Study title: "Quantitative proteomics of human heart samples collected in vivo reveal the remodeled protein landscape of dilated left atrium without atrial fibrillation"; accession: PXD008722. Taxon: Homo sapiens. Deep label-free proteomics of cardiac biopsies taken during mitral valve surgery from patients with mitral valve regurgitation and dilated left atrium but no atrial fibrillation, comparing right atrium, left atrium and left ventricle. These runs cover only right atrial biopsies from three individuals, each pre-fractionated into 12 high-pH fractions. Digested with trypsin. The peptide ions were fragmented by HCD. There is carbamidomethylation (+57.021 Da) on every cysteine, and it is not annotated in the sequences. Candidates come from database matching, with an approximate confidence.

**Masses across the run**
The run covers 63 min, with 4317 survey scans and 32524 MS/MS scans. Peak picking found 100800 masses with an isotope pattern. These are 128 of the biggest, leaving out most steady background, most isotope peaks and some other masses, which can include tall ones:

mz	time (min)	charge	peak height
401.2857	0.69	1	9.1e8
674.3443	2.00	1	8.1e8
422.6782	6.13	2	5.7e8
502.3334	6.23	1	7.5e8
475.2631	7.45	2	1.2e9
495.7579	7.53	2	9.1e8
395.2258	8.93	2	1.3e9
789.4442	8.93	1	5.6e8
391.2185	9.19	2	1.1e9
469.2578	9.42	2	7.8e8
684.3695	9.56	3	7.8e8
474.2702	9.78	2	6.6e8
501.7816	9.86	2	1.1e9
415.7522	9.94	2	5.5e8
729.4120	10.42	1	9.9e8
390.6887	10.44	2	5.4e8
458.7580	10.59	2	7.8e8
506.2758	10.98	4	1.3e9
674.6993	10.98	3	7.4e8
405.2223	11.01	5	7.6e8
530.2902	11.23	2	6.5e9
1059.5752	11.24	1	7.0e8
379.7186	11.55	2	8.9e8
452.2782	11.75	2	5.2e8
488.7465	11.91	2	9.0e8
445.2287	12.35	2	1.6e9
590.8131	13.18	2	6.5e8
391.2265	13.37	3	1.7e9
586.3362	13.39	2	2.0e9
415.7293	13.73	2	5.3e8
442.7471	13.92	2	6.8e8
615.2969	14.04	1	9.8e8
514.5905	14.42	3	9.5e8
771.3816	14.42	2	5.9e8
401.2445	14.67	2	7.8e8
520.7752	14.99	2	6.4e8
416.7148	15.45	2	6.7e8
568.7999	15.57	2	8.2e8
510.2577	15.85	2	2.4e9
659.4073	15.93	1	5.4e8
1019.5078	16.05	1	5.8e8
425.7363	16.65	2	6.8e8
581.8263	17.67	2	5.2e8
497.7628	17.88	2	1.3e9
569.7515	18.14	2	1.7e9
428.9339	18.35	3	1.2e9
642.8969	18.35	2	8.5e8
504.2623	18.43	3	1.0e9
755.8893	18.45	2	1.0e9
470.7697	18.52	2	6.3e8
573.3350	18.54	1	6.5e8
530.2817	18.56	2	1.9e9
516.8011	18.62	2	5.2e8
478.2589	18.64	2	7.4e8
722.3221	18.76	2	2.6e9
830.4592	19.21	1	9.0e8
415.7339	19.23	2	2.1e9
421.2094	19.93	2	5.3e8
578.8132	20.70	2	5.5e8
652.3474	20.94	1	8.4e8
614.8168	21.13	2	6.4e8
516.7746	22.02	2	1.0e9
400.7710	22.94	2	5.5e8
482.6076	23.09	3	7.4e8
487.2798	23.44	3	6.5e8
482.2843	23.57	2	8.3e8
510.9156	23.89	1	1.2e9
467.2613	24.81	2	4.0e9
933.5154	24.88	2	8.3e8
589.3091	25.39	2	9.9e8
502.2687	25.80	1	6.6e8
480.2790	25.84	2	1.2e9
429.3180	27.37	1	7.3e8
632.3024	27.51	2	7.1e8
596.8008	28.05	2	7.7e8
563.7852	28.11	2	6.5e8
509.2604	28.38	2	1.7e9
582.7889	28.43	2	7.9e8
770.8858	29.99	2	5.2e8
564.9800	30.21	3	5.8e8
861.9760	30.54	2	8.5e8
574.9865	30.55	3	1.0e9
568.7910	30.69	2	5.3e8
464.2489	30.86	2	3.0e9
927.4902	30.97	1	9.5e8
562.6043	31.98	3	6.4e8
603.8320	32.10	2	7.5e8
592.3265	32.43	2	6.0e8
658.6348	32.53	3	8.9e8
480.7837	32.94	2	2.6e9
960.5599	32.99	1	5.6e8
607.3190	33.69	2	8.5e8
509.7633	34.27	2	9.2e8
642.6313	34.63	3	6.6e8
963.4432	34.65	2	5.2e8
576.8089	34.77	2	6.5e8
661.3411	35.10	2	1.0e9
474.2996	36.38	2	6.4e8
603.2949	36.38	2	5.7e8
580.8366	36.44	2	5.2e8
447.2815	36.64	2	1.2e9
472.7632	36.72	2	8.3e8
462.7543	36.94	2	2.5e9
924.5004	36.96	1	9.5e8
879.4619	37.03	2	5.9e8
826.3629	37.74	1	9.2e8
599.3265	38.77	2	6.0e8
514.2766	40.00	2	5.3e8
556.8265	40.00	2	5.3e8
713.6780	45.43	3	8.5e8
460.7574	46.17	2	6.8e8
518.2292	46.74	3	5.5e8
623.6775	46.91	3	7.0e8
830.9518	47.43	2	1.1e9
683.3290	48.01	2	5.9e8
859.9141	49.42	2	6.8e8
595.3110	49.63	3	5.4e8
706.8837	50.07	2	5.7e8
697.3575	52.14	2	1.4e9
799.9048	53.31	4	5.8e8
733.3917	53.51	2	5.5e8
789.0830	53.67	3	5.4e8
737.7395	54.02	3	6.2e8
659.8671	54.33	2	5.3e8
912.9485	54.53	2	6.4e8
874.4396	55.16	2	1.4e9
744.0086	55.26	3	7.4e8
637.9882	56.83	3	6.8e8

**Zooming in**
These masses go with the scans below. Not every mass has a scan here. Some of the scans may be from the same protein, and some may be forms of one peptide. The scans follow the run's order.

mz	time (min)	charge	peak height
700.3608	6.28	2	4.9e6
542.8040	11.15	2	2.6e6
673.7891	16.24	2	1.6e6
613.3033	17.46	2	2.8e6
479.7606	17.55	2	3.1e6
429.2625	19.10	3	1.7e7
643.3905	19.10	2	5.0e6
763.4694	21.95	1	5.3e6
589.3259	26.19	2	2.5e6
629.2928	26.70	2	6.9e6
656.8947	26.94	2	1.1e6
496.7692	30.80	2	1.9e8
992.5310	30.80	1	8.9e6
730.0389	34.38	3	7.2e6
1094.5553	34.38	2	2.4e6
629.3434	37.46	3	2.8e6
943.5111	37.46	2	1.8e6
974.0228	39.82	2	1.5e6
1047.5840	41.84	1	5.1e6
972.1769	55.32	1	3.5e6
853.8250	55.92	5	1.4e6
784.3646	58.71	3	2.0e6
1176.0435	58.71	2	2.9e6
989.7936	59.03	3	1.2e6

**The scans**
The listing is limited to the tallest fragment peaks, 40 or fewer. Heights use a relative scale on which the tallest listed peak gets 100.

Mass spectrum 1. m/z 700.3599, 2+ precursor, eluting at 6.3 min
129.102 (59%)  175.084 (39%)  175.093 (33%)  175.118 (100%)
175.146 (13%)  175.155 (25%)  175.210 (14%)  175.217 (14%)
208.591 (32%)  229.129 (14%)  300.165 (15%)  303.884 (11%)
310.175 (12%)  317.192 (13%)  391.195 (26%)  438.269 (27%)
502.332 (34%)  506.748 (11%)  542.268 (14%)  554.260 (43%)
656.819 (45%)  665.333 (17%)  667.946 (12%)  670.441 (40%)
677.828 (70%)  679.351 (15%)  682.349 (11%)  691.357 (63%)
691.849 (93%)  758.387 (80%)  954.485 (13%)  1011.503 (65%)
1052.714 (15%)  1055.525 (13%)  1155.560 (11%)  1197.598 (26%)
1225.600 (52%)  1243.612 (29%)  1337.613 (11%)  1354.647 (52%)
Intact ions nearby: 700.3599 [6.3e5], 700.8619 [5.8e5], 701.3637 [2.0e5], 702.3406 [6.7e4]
Ion assignments: -
Best hit: unknown

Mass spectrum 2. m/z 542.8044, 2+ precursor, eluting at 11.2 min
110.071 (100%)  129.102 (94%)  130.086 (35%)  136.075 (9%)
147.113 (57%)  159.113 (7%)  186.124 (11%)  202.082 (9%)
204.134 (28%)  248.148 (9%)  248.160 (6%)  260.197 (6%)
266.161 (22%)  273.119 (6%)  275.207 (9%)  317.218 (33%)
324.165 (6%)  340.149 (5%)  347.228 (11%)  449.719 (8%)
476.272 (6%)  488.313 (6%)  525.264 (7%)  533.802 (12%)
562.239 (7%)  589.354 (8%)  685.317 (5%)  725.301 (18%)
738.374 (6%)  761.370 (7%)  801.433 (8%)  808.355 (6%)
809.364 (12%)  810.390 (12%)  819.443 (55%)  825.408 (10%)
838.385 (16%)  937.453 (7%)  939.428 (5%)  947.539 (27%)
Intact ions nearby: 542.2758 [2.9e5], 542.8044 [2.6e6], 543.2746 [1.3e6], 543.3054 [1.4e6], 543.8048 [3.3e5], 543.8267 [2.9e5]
Ion assignments: 110.071 immonium H, 129.102 y1-H2O, 130.086 y1-NH3, 147.113 y1, 248.148 b2-H2O, 260.197 y2, 266.161 b2, 347.228 y3, 476.272 y4, 533.802 precursor-H2O^2+, 589.354 y5, 738.374 b6, 801.433 y7-H2O, 819.443 y7, 825.408 b7, 947.539 y8
Best hit: HKTELESLK 99%
From: Golgin subfamily A member 4 (GOLGA4, Q13439)

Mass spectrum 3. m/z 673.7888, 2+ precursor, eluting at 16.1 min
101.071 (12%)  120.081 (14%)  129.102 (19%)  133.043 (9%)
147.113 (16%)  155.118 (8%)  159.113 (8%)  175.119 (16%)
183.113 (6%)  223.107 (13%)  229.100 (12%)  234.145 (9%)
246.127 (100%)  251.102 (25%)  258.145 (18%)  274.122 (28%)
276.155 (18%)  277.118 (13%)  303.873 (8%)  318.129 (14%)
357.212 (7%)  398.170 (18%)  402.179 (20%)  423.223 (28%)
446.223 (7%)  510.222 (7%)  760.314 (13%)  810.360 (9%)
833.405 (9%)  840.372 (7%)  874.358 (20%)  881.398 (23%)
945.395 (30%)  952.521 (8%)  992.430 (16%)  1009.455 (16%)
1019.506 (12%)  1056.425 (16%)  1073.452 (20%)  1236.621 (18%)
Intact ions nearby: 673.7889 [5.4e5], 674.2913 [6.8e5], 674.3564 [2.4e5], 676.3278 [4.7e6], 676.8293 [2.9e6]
Ion assignments: 101.071 immonium Q, 129.102 y1-H2O, 133.043 a1, 147.113 y1, 223.107 int SY-CO, 234.145 y2, 246.127 a2, 251.102 int SY, 274.122 b2, 402.179 b3, 446.223 y4-CH4SO, 510.222 y4, 760.314 y6, 810.360 y7-CH4SO, 874.358 y7, 881.398 y8-CH4SO, 945.395 y8, 1009.455 y9-CH4SO, 1056.425 y9-NH3, 1073.452 y9
Best hit: CLQANSYM(+15.99)ESK 99%
From: Cx9C motif-containing protein 4 (CMC4, P56277)

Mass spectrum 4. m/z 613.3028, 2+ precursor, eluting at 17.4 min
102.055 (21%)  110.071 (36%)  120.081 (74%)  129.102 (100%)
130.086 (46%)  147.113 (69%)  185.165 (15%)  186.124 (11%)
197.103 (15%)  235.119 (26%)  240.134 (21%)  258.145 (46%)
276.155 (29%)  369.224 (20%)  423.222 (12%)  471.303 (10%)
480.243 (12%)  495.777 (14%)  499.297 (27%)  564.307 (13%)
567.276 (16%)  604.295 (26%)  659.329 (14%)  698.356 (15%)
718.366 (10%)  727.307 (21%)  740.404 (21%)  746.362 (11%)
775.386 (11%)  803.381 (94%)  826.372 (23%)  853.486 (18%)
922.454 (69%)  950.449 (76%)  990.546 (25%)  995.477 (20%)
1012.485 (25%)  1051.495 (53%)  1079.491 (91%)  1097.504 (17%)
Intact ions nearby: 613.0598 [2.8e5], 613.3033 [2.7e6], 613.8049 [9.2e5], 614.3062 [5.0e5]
Ion assignments: 102.055 immonium E, 120.081 immonium F, 129.102 y1-H2O, 130.086 y1-NH3, 147.113 y1, 197.103 b2-NH3, 258.145 y2-H2O, 276.155 y2, 423.222 y3, 471.303 a5, 480.243 y4, 499.297 b5, 567.276 y5, 604.295 precursor-H2O^2+, 659.329 b6, 718.366 a7, 727.307 y6, 746.362 b7, 775.386 a8, 803.381 b8, 826.372 y7, 922.454 a9, 950.449 b9, 1051.495 a10, 1079.491 b10
Best hit: GRSVVCSGFEK 99%
From: Cx9C motif-containing protein 4 (CMC4, P56277)

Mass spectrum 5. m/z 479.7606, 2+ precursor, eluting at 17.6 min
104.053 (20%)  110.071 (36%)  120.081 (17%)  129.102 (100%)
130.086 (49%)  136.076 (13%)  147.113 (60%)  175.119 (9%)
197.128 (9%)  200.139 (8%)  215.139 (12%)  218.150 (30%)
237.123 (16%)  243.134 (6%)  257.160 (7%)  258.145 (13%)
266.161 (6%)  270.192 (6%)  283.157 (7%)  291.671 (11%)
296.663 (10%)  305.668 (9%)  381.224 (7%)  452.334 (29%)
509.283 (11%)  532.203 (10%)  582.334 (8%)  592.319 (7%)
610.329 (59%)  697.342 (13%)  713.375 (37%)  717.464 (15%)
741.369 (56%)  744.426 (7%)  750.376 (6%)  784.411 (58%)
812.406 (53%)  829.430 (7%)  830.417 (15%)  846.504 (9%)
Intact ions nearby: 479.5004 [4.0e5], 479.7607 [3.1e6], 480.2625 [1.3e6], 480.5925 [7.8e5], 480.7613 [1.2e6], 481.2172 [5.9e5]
Ion assignments: 104.053 immonium M, 129.102 y1-H2O, 130.086 y1-NH3, 147.113 y1, 197.128 a2, 200.139 y2-H2O, 218.150 y2, 270.192 int LR, 296.663 b5-H2O^2+, 305.668 b5^2+, 381.224 b3, 509.283 b4, 582.334 a5, 592.319 b5-H2O, 610.329 b5, 713.375 a6, 741.369 b6, 784.411 a7, 812.406 b7
Best hit: (-17.03)-QLRQTMAK 99%
From: Isovaleryl-CoA dehydrogenase, mitochondrial (IVD, P26440)

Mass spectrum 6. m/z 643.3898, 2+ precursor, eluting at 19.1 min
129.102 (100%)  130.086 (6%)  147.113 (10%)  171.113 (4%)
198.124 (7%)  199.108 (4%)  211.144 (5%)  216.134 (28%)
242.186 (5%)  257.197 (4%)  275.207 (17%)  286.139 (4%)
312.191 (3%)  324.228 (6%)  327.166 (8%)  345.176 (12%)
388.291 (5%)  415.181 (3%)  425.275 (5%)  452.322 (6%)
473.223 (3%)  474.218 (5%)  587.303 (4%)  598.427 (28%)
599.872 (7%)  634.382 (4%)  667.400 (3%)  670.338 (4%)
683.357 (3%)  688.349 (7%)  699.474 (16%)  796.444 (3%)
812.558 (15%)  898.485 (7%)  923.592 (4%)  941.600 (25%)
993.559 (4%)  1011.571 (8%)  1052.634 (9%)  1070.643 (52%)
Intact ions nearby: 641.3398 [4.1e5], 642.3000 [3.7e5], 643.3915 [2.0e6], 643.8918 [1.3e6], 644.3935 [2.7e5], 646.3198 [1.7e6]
Ion assignments: 129.102 y1-H2O, 130.086 y1-NH3, 147.113 y1, 198.124 b2-H2O, 199.108 b2-NH3, 211.144 int PL, 216.134 b2, 242.186 int IK, 257.197 y2-H2O, 275.207 y2, 312.191 int LTP, 324.228 int PLI, 327.166 b3-H2O, 345.176 b3, 388.291 y3, 425.275 int LTPL, 452.322 int PLIK, 473.223 int EQ(+0.98)LT, 474.218 b4, 587.303 b5, 598.427 y5, 599.872 y10^2+, 634.382 precursor-H2O^2+, 670.338 b6-H2O, 688.349 b6, 699.474 y6, 812.558 y7, 898.485 b8, 923.592 y8-H2O, 941.600 y8, 993.559 b9-H2O, 1011.571 b9, 1052.634 y9-H2O, 1070.643 y9
Best hit: SKEQ(+0.98)LTPLIKK 99%
From: Apolipoprotein A-II (APOA2, P02652)

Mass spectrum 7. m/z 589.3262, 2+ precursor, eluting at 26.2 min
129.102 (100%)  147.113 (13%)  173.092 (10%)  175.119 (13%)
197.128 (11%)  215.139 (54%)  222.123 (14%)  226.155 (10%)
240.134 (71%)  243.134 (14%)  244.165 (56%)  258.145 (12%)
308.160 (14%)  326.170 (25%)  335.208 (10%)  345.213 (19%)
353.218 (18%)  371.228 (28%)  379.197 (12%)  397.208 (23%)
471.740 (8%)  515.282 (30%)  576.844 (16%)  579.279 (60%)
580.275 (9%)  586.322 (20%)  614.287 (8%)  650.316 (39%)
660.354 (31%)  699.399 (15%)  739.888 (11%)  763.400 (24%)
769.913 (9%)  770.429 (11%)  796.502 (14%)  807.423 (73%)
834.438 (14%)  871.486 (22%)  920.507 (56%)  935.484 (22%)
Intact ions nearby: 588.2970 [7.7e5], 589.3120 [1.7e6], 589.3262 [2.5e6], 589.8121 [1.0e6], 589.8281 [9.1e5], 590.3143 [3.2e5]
Ion assignments: 129.102 y1-H2O, 147.113 y1, 226.155 y2-H2O, 240.134 b2-H2O, 244.165 y2, 258.145 b2, 345.213 y3, 353.218 b3-H2O, 371.228 b3, 660.354 y6, 807.423 y7, 920.507 y8
Best hit: EKIFSEVTPK 99%
From: NAD-dependent protein deacetylase sirtuin-2 (SIRT2, Q8IXJ6)
Probably co-isolated: EITALAPSTM(+15.99)K/2 at m/z 589.31, with 243.134 b2, 579.279 y5, 650.316 y6, 763.400 y7, 834.438 y8, 935.484 y9

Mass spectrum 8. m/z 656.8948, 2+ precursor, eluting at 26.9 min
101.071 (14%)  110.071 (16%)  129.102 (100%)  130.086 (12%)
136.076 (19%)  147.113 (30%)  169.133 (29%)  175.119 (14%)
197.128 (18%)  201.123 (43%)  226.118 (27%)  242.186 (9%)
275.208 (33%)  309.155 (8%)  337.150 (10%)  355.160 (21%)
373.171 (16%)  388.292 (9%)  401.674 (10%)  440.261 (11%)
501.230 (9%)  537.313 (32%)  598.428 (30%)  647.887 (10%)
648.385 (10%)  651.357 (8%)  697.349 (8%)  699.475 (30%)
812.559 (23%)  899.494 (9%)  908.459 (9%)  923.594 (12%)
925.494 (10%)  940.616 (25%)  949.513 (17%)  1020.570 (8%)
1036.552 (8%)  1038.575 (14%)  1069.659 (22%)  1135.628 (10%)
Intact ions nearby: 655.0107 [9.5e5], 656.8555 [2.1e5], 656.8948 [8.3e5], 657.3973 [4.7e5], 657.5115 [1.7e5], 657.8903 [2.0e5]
Against scan 6, this peptide measures about 27.01 Da heavier. The peaks in common include scan 6's y1, y2, y3, y5, y6 and y7. Moved by the same mass: that scan's b4 to 501.230, b8 to 925.494, b9 to 1038.575.
Ion assignments: 101.071 immonium Q, 129.102 y1-H2O, 130.086 y1-NH3, 147.113 y1, 226.118 b2-H2O, 242.186 int IK, 275.208 y2, 355.160 b3-H2O, 373.171 b3, 388.292 y3, 501.230 b4, 598.428 y5, 647.887 precursor-H2O^2+, 648.385 precursor-NH3^2+, 697.349 b6-H2O, 699.475 y6, 812.559 y7, 923.594 y8-NH3, 925.494 b8, 940.616 y8, 1020.570 b9-H2O, 1038.575 b9, 1069.659 y9
Best hit: (+27.99)-SKEQLTPLIKK 75% / S(+27.99)KEQLTPLIKK 10%
From: Apolipoprotein A-II (APOA2, P02652)

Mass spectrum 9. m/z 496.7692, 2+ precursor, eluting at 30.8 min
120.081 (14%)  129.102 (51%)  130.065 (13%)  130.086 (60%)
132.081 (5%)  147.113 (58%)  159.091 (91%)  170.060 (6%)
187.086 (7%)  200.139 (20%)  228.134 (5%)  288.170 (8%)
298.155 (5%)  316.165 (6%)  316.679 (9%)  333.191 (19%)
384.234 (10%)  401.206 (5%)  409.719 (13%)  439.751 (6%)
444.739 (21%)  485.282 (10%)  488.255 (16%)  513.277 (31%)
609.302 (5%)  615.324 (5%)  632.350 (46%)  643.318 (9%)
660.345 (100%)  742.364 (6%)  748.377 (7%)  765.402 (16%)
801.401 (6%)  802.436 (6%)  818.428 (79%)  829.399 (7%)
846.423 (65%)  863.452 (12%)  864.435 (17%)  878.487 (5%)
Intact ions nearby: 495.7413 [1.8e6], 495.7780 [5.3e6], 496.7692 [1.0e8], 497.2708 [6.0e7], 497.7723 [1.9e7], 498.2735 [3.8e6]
Ion assignments: 120.081 immonium F, 129.102 y1-H2O, 130.086 y1-NH3, 147.113 y1, 159.091 immonium W, 200.139 a2, 228.134 b2, 316.165 y2-NH3, 333.191 y2, 384.234 b3, 439.751 y6^2+, 485.282 a4, 488.255 precursor-NH3^2+, 513.277 b4, 609.302 y4, 632.350 a5, 643.318 b5-NH3, 660.345 b5, 748.377 y5-NH3, 765.402 y5, 818.428 a6, 829.399 b6-NH3, 846.423 b6, 878.487 y6
Best hit: NLREFWK 99%
From: Isovaleryl-CoA dehydrogenase, mitochondrial (IVD, P26440)

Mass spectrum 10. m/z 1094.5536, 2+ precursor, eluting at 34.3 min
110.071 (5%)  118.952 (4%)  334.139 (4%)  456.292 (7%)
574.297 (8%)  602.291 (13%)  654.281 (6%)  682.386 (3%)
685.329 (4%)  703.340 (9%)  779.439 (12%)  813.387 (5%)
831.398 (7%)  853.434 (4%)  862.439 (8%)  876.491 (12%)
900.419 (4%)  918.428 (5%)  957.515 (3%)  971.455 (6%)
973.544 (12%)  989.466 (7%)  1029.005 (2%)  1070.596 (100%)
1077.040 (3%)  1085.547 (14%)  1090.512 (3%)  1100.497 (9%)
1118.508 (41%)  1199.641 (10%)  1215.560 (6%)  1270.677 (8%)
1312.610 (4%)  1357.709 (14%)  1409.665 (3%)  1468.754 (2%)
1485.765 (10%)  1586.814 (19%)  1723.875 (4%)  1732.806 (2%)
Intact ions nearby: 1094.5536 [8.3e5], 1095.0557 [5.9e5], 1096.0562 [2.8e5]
Ion assignments: 110.071 immonium H, 334.139 b3-H2O, 456.292 y4, 574.297 a5, 602.291 b5, 682.386 y6, 685.329 b6-H2O, 703.340 b6, 779.439 y7, 813.387 b7-H2O, 831.398 b7, 853.434 y16-H2O^2+, 862.439 y16^2+, 876.491 y8, 900.419 b8-H2O, 918.428 b8, 971.455 b9-H2O, 973.544 y9, 989.466 b9, 1029.005 b19^2+, 1070.596 y10, 1085.547 precursor-H2O^2+, 1090.512 a10, 1100.497 b10-H2O, 1118.508 b10, 1199.641 y11, 1215.560 b11, 1270.677 y12, 1312.610 b12, 1357.709 y13, 1409.665 b13, 1485.765 y14, 1586.814 y15, 1723.875 y16, 1732.806 b16
Best hit: YSTLHTQSAEPPPPPEPARI 99%
From: CD99 antigen-like protein 2 (CD99L2, Q8TCZ2)

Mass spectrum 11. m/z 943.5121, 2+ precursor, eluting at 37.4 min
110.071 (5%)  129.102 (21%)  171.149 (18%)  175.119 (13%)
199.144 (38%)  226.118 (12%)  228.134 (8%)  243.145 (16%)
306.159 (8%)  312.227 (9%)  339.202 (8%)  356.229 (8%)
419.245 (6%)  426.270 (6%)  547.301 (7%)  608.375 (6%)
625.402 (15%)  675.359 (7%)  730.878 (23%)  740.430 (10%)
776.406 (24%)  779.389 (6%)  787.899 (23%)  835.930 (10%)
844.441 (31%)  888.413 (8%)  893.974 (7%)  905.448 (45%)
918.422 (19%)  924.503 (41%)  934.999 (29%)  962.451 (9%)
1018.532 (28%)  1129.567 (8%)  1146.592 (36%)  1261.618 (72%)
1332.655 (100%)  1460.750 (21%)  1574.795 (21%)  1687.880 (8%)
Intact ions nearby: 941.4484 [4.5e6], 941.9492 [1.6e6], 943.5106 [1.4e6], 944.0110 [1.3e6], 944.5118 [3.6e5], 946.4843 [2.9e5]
Ion assignments: 171.149 a2, 175.119 y1, 199.144 b2, 228.134 int LN, 243.145 int NK, 306.159 y2, 312.227 b3, 356.229 int LNK, 419.245 y3, 426.270 b4, 547.301 y4, 608.375 b6-NH3, 625.402 b6, 675.359 y5, 730.878 y12^2+, 740.430 b7, 776.406 y6, 779.389 y13-NH3^2+, 787.899 y13^2+, 835.930 y14-NH3^2+, 844.441 y14^2+, 893.974 y15^2+, 905.448 y7, 934.999 precursor-NH3^2+, 1018.532 y8, 1129.567 y9-NH3, 1146.592 y9, 1261.618 y10, 1332.655 y11, 1460.750 y12, 1574.795 y13, 1687.880 y14
Best hit: VVLNKADQIETQQLMR 99%
From: EH domain-containing protein 1 (EHD1, Q9H4M9) (or a close relative)

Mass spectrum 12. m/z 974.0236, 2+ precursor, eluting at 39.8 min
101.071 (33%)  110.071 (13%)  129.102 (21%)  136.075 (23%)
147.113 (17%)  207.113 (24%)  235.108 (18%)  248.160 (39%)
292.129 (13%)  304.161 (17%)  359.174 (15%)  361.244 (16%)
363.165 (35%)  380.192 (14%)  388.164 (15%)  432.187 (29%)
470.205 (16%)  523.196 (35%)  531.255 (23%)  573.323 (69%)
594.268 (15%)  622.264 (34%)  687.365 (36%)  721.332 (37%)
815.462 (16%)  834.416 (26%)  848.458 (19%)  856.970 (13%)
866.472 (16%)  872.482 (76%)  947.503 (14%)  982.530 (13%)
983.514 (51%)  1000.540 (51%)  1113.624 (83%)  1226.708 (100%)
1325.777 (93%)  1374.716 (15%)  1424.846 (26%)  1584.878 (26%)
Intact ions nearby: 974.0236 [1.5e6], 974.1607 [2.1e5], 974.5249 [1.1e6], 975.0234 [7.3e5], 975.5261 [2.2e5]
Ion assignments: 101.071 immonium Q, 129.102 y1-H2O, 136.075 immonium Y, 147.113 y1, 207.113 a2, 235.108 b2, 248.160 y2, 292.129 int YQ, 359.174 int CVV, 361.244 y3, 363.165 b3, 388.164 int QCV, 523.196 b4, 573.323 y5, 594.268 a5, 622.264 b5, 687.365 y6, 721.332 b6, 815.462 y7, 834.416 b7, 848.458 y15-NH3^2+, 856.970 y15^2+, 872.482 y8, 947.503 b8, 982.530 y9-H2O, 983.514 y9-NH3, 1000.540 y9, 1113.624 y10, 1226.708 y11, 1325.777 y12, 1374.716 b12, 1424.846 y13, 1584.878 y14
Best hit: AYQCVVLLQGKNPDITK 99%
From: Arginine--tRNA ligase, cytoplasmic (RARS1, P54136)

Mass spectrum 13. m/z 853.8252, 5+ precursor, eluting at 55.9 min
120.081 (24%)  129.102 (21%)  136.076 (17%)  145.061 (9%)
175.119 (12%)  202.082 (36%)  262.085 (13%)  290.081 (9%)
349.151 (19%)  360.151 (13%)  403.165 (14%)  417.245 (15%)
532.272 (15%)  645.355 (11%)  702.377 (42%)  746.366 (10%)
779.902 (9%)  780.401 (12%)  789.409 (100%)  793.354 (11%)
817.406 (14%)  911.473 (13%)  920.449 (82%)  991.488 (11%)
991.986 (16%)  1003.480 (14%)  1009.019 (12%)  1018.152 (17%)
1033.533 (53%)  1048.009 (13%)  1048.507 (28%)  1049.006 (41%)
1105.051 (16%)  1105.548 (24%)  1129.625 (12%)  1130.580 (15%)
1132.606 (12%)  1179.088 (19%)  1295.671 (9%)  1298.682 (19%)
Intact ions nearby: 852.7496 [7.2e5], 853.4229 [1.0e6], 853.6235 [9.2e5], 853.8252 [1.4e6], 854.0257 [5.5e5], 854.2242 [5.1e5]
Ion assignments: 120.081 immonium F, 136.076 immonium Y, 145.061 b2, 175.119 y1, 202.082 int SN, 262.085 int TC, 290.081 int CE, 360.151 b4, 403.165 int CEL, 417.245 y3, 532.272 y4, 645.355 y5, 702.377 y6, 789.409 y7, 920.449 y8, 1009.019 y18^2+, 1033.533 y9, 1132.606 y10, 1295.671 y11, 1298.682 y24^2+
Best hit: GSNTCELIFEDCKIPAANILGHENKGVYVLMSGLDLER picked at isotope +2 90%
From: Isovaleryl-CoA dehydrogenase, mitochondrial (IVD, P26440)

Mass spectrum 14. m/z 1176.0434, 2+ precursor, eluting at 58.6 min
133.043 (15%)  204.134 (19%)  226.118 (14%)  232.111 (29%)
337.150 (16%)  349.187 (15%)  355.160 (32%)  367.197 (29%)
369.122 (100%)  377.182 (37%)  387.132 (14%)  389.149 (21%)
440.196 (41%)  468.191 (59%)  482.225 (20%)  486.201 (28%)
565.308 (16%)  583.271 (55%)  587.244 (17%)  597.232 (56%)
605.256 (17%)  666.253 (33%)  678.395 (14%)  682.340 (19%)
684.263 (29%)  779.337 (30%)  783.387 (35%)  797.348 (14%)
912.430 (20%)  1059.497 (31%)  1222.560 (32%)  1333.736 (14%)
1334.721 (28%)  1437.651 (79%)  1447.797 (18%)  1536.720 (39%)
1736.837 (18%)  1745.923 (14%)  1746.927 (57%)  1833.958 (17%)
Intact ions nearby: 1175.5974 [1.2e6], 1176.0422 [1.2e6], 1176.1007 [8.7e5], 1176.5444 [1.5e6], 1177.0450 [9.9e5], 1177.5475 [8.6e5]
Ion assignments: 133.043 immonium C(cam), 204.134 y2, 349.187 y3-H2O, 367.197 y3, 369.122 b3-H2O, 387.132 b3, 389.149 int CVE, 468.191 b4-H2O, 482.225 y4, 486.201 b4, 583.271 y5, 597.232 b5-H2O, 682.340 y6, 684.263 b6-H2O, 783.387 y7, 797.348 b7-H2O, 912.430 y8, 1059.497 y9, 1222.560 y10, 1437.651 y12, 1536.720 y13, 1736.837 y15
Best hit: EPCVESLVSQYFQ(+0.98)TVTDYGK 99%
From: Apolipoprotein A-II (APOA2, P02652)

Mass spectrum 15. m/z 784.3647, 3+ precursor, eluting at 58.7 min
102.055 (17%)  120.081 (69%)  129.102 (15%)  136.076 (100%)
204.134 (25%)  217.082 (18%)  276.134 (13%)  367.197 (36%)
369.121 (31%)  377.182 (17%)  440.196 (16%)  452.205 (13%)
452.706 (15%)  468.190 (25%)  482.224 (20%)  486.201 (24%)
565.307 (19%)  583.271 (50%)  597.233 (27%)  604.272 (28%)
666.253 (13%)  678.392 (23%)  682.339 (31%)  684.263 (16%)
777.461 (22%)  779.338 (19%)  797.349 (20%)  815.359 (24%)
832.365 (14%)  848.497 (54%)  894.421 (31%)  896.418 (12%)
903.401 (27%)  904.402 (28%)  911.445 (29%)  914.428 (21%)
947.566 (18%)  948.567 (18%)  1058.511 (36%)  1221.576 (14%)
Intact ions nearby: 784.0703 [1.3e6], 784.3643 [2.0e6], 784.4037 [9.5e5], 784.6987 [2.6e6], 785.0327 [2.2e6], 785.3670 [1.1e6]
Ion assignments: 102.055 a1, 120.081 immonium F, 129.102 y1-H2O, 136.076 immonium Y, 204.134 y2, 217.082 int ES, 276.134 int FQ, 367.197 y3, 369.121 b3-H2O, 377.182 int FQT, 468.190 b4-H2O, 482.224 y4, 486.201 b4, 583.271 y5, 597.233 b5-H2O, 682.339 y6, 684.263 b6-H2O, 797.349 b7-H2O, 815.359 b7, 894.421 y8-NH3, 896.418 b8-H2O, 911.445 y8, 914.428 b8, 1058.511 y9, 1221.576 y10
Best hit: EPCVESLVSQ(+0.98)YFQTVTDYGK 50% / EPCVESLVSQYFQTVTDYGK picked at isotope +1 50%
From: Apolipoprotein A-II (APOA2, P02652)

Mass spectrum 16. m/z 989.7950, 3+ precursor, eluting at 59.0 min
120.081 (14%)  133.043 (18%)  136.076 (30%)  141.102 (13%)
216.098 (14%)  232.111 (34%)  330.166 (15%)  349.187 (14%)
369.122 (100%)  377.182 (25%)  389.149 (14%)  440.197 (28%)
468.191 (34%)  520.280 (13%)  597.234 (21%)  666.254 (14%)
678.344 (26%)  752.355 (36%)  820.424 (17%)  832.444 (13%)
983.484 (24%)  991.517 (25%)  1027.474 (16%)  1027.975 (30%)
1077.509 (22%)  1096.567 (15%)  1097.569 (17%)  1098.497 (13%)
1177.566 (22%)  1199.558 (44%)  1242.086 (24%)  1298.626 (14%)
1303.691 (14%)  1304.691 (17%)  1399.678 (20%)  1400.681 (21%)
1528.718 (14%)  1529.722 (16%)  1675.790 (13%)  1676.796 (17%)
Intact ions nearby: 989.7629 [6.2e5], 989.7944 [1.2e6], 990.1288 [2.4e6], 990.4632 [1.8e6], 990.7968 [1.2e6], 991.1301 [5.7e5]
Against scan 14, the neutral mass is about 616.29 Da heavier. Moved by the same mass: scan 14's y2 to 820.424 (y7 here), y3 to 983.484 (y8 here), y5 to 1199.558 (y10 here), y6 to 1298.626 (y11 here), y7 to 1399.678 (y12 here).
Ion assignments: 120.081 immonium F, 133.043 immonium C(cam), 136.076 immonium Y, 216.098 int SQ, 330.166 int ESL, 349.187 int YGK, 369.122 b3-H2O, 389.149 int CVE, 468.191 b4-H2O, 520.280 y4, 597.234 b5-H2O, 820.424 y7, 983.484 y8, 1027.474 y17^2+, 1027.975 y17^2+ 13C, 1199.558 y10, 1298.626 y11, 1399.678 y12, 1400.681 y12 13C, 1528.718 y13, 1529.722 y13 13C, 1675.790 y14, 1676.796 y14 13C
Best hit: EPCVESLVSQYFQ(+0.98)TVTDYGKDLMEK 90%
From: Apolipoprotein A-II (APOA2, P02652)

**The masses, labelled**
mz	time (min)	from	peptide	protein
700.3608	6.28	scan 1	unlabelled	-
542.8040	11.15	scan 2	HKTELESLK	GOLGA4
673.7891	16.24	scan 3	CLQANSYM(+15.99)ESK	CMC4
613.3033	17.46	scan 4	GRSVVCSGFEK	CMC4
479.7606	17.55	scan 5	(-17.03)-QLRQTMAK	IVD
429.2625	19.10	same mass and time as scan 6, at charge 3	SKEQ(+0.98)LTPLIKK	APOA2
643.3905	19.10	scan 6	SKEQ(+0.98)LTPLIKK	APOA2
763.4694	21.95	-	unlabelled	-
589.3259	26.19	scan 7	EKIFSEVTPK	SIRT2
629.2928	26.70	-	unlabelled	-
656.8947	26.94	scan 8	(+27.99)-SKEQLTPLIKK (site uncertain)	APOA2
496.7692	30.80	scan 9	NLREFWK	IVD
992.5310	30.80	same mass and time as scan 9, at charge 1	NLREFWK	IVD
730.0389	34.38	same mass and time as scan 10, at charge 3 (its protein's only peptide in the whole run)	YSTLHTQSAEPPPPPEPARI	CD99L2 (rests on one peptide)
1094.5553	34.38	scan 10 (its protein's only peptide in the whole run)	YSTLHTQSAEPPPPPEPARI	CD99L2 (rests on one peptide)
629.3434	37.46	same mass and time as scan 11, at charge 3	VVLNKADQIETQQLMR	EHD1 (or a close relative)
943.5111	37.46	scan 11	VVLNKADQIETQQLMR	EHD1 (or a close relative)
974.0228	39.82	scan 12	AYQCVVLLQGKNPDITK	RARS1
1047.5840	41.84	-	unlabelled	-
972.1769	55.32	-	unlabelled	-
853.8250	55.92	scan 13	GSNTCELIFEDCKIPAANILGHENKGVYVLMSGLDLER picked at isotope +2	IVD
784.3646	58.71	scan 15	EPCVESLVSQ(+0.98)YFQTVTDYGK (uncertain)	APOA2
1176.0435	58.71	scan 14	EPCVESLVSQYFQ(+0.98)TVTDYGK	APOA2
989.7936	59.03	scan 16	EPCVESLVSQYFQ(+0.98)TVTDYGKDLMEK	APOA2

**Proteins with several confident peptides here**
- Scans 3 and 4: 2 peptides of Cx9C motif-containing protein 4 (CMC4, P56277). These scans cover residues 17-27 and 45-55 of its 68 residues.
- Scans 5, 9 and 13: 3 peptides of Isovaleryl-CoA dehydrogenase, mitochondrial (IVD, P26440). These scans cover residues 51-58, 79-85 and 250-287 of its 426 residues.
- Scans 6, 8, 14, 15 and 16: 3 peptides of Apolipoprotein A-II (APOA2, P02652). These scans cover residues 27-51 and 68-78 of its 100 residues.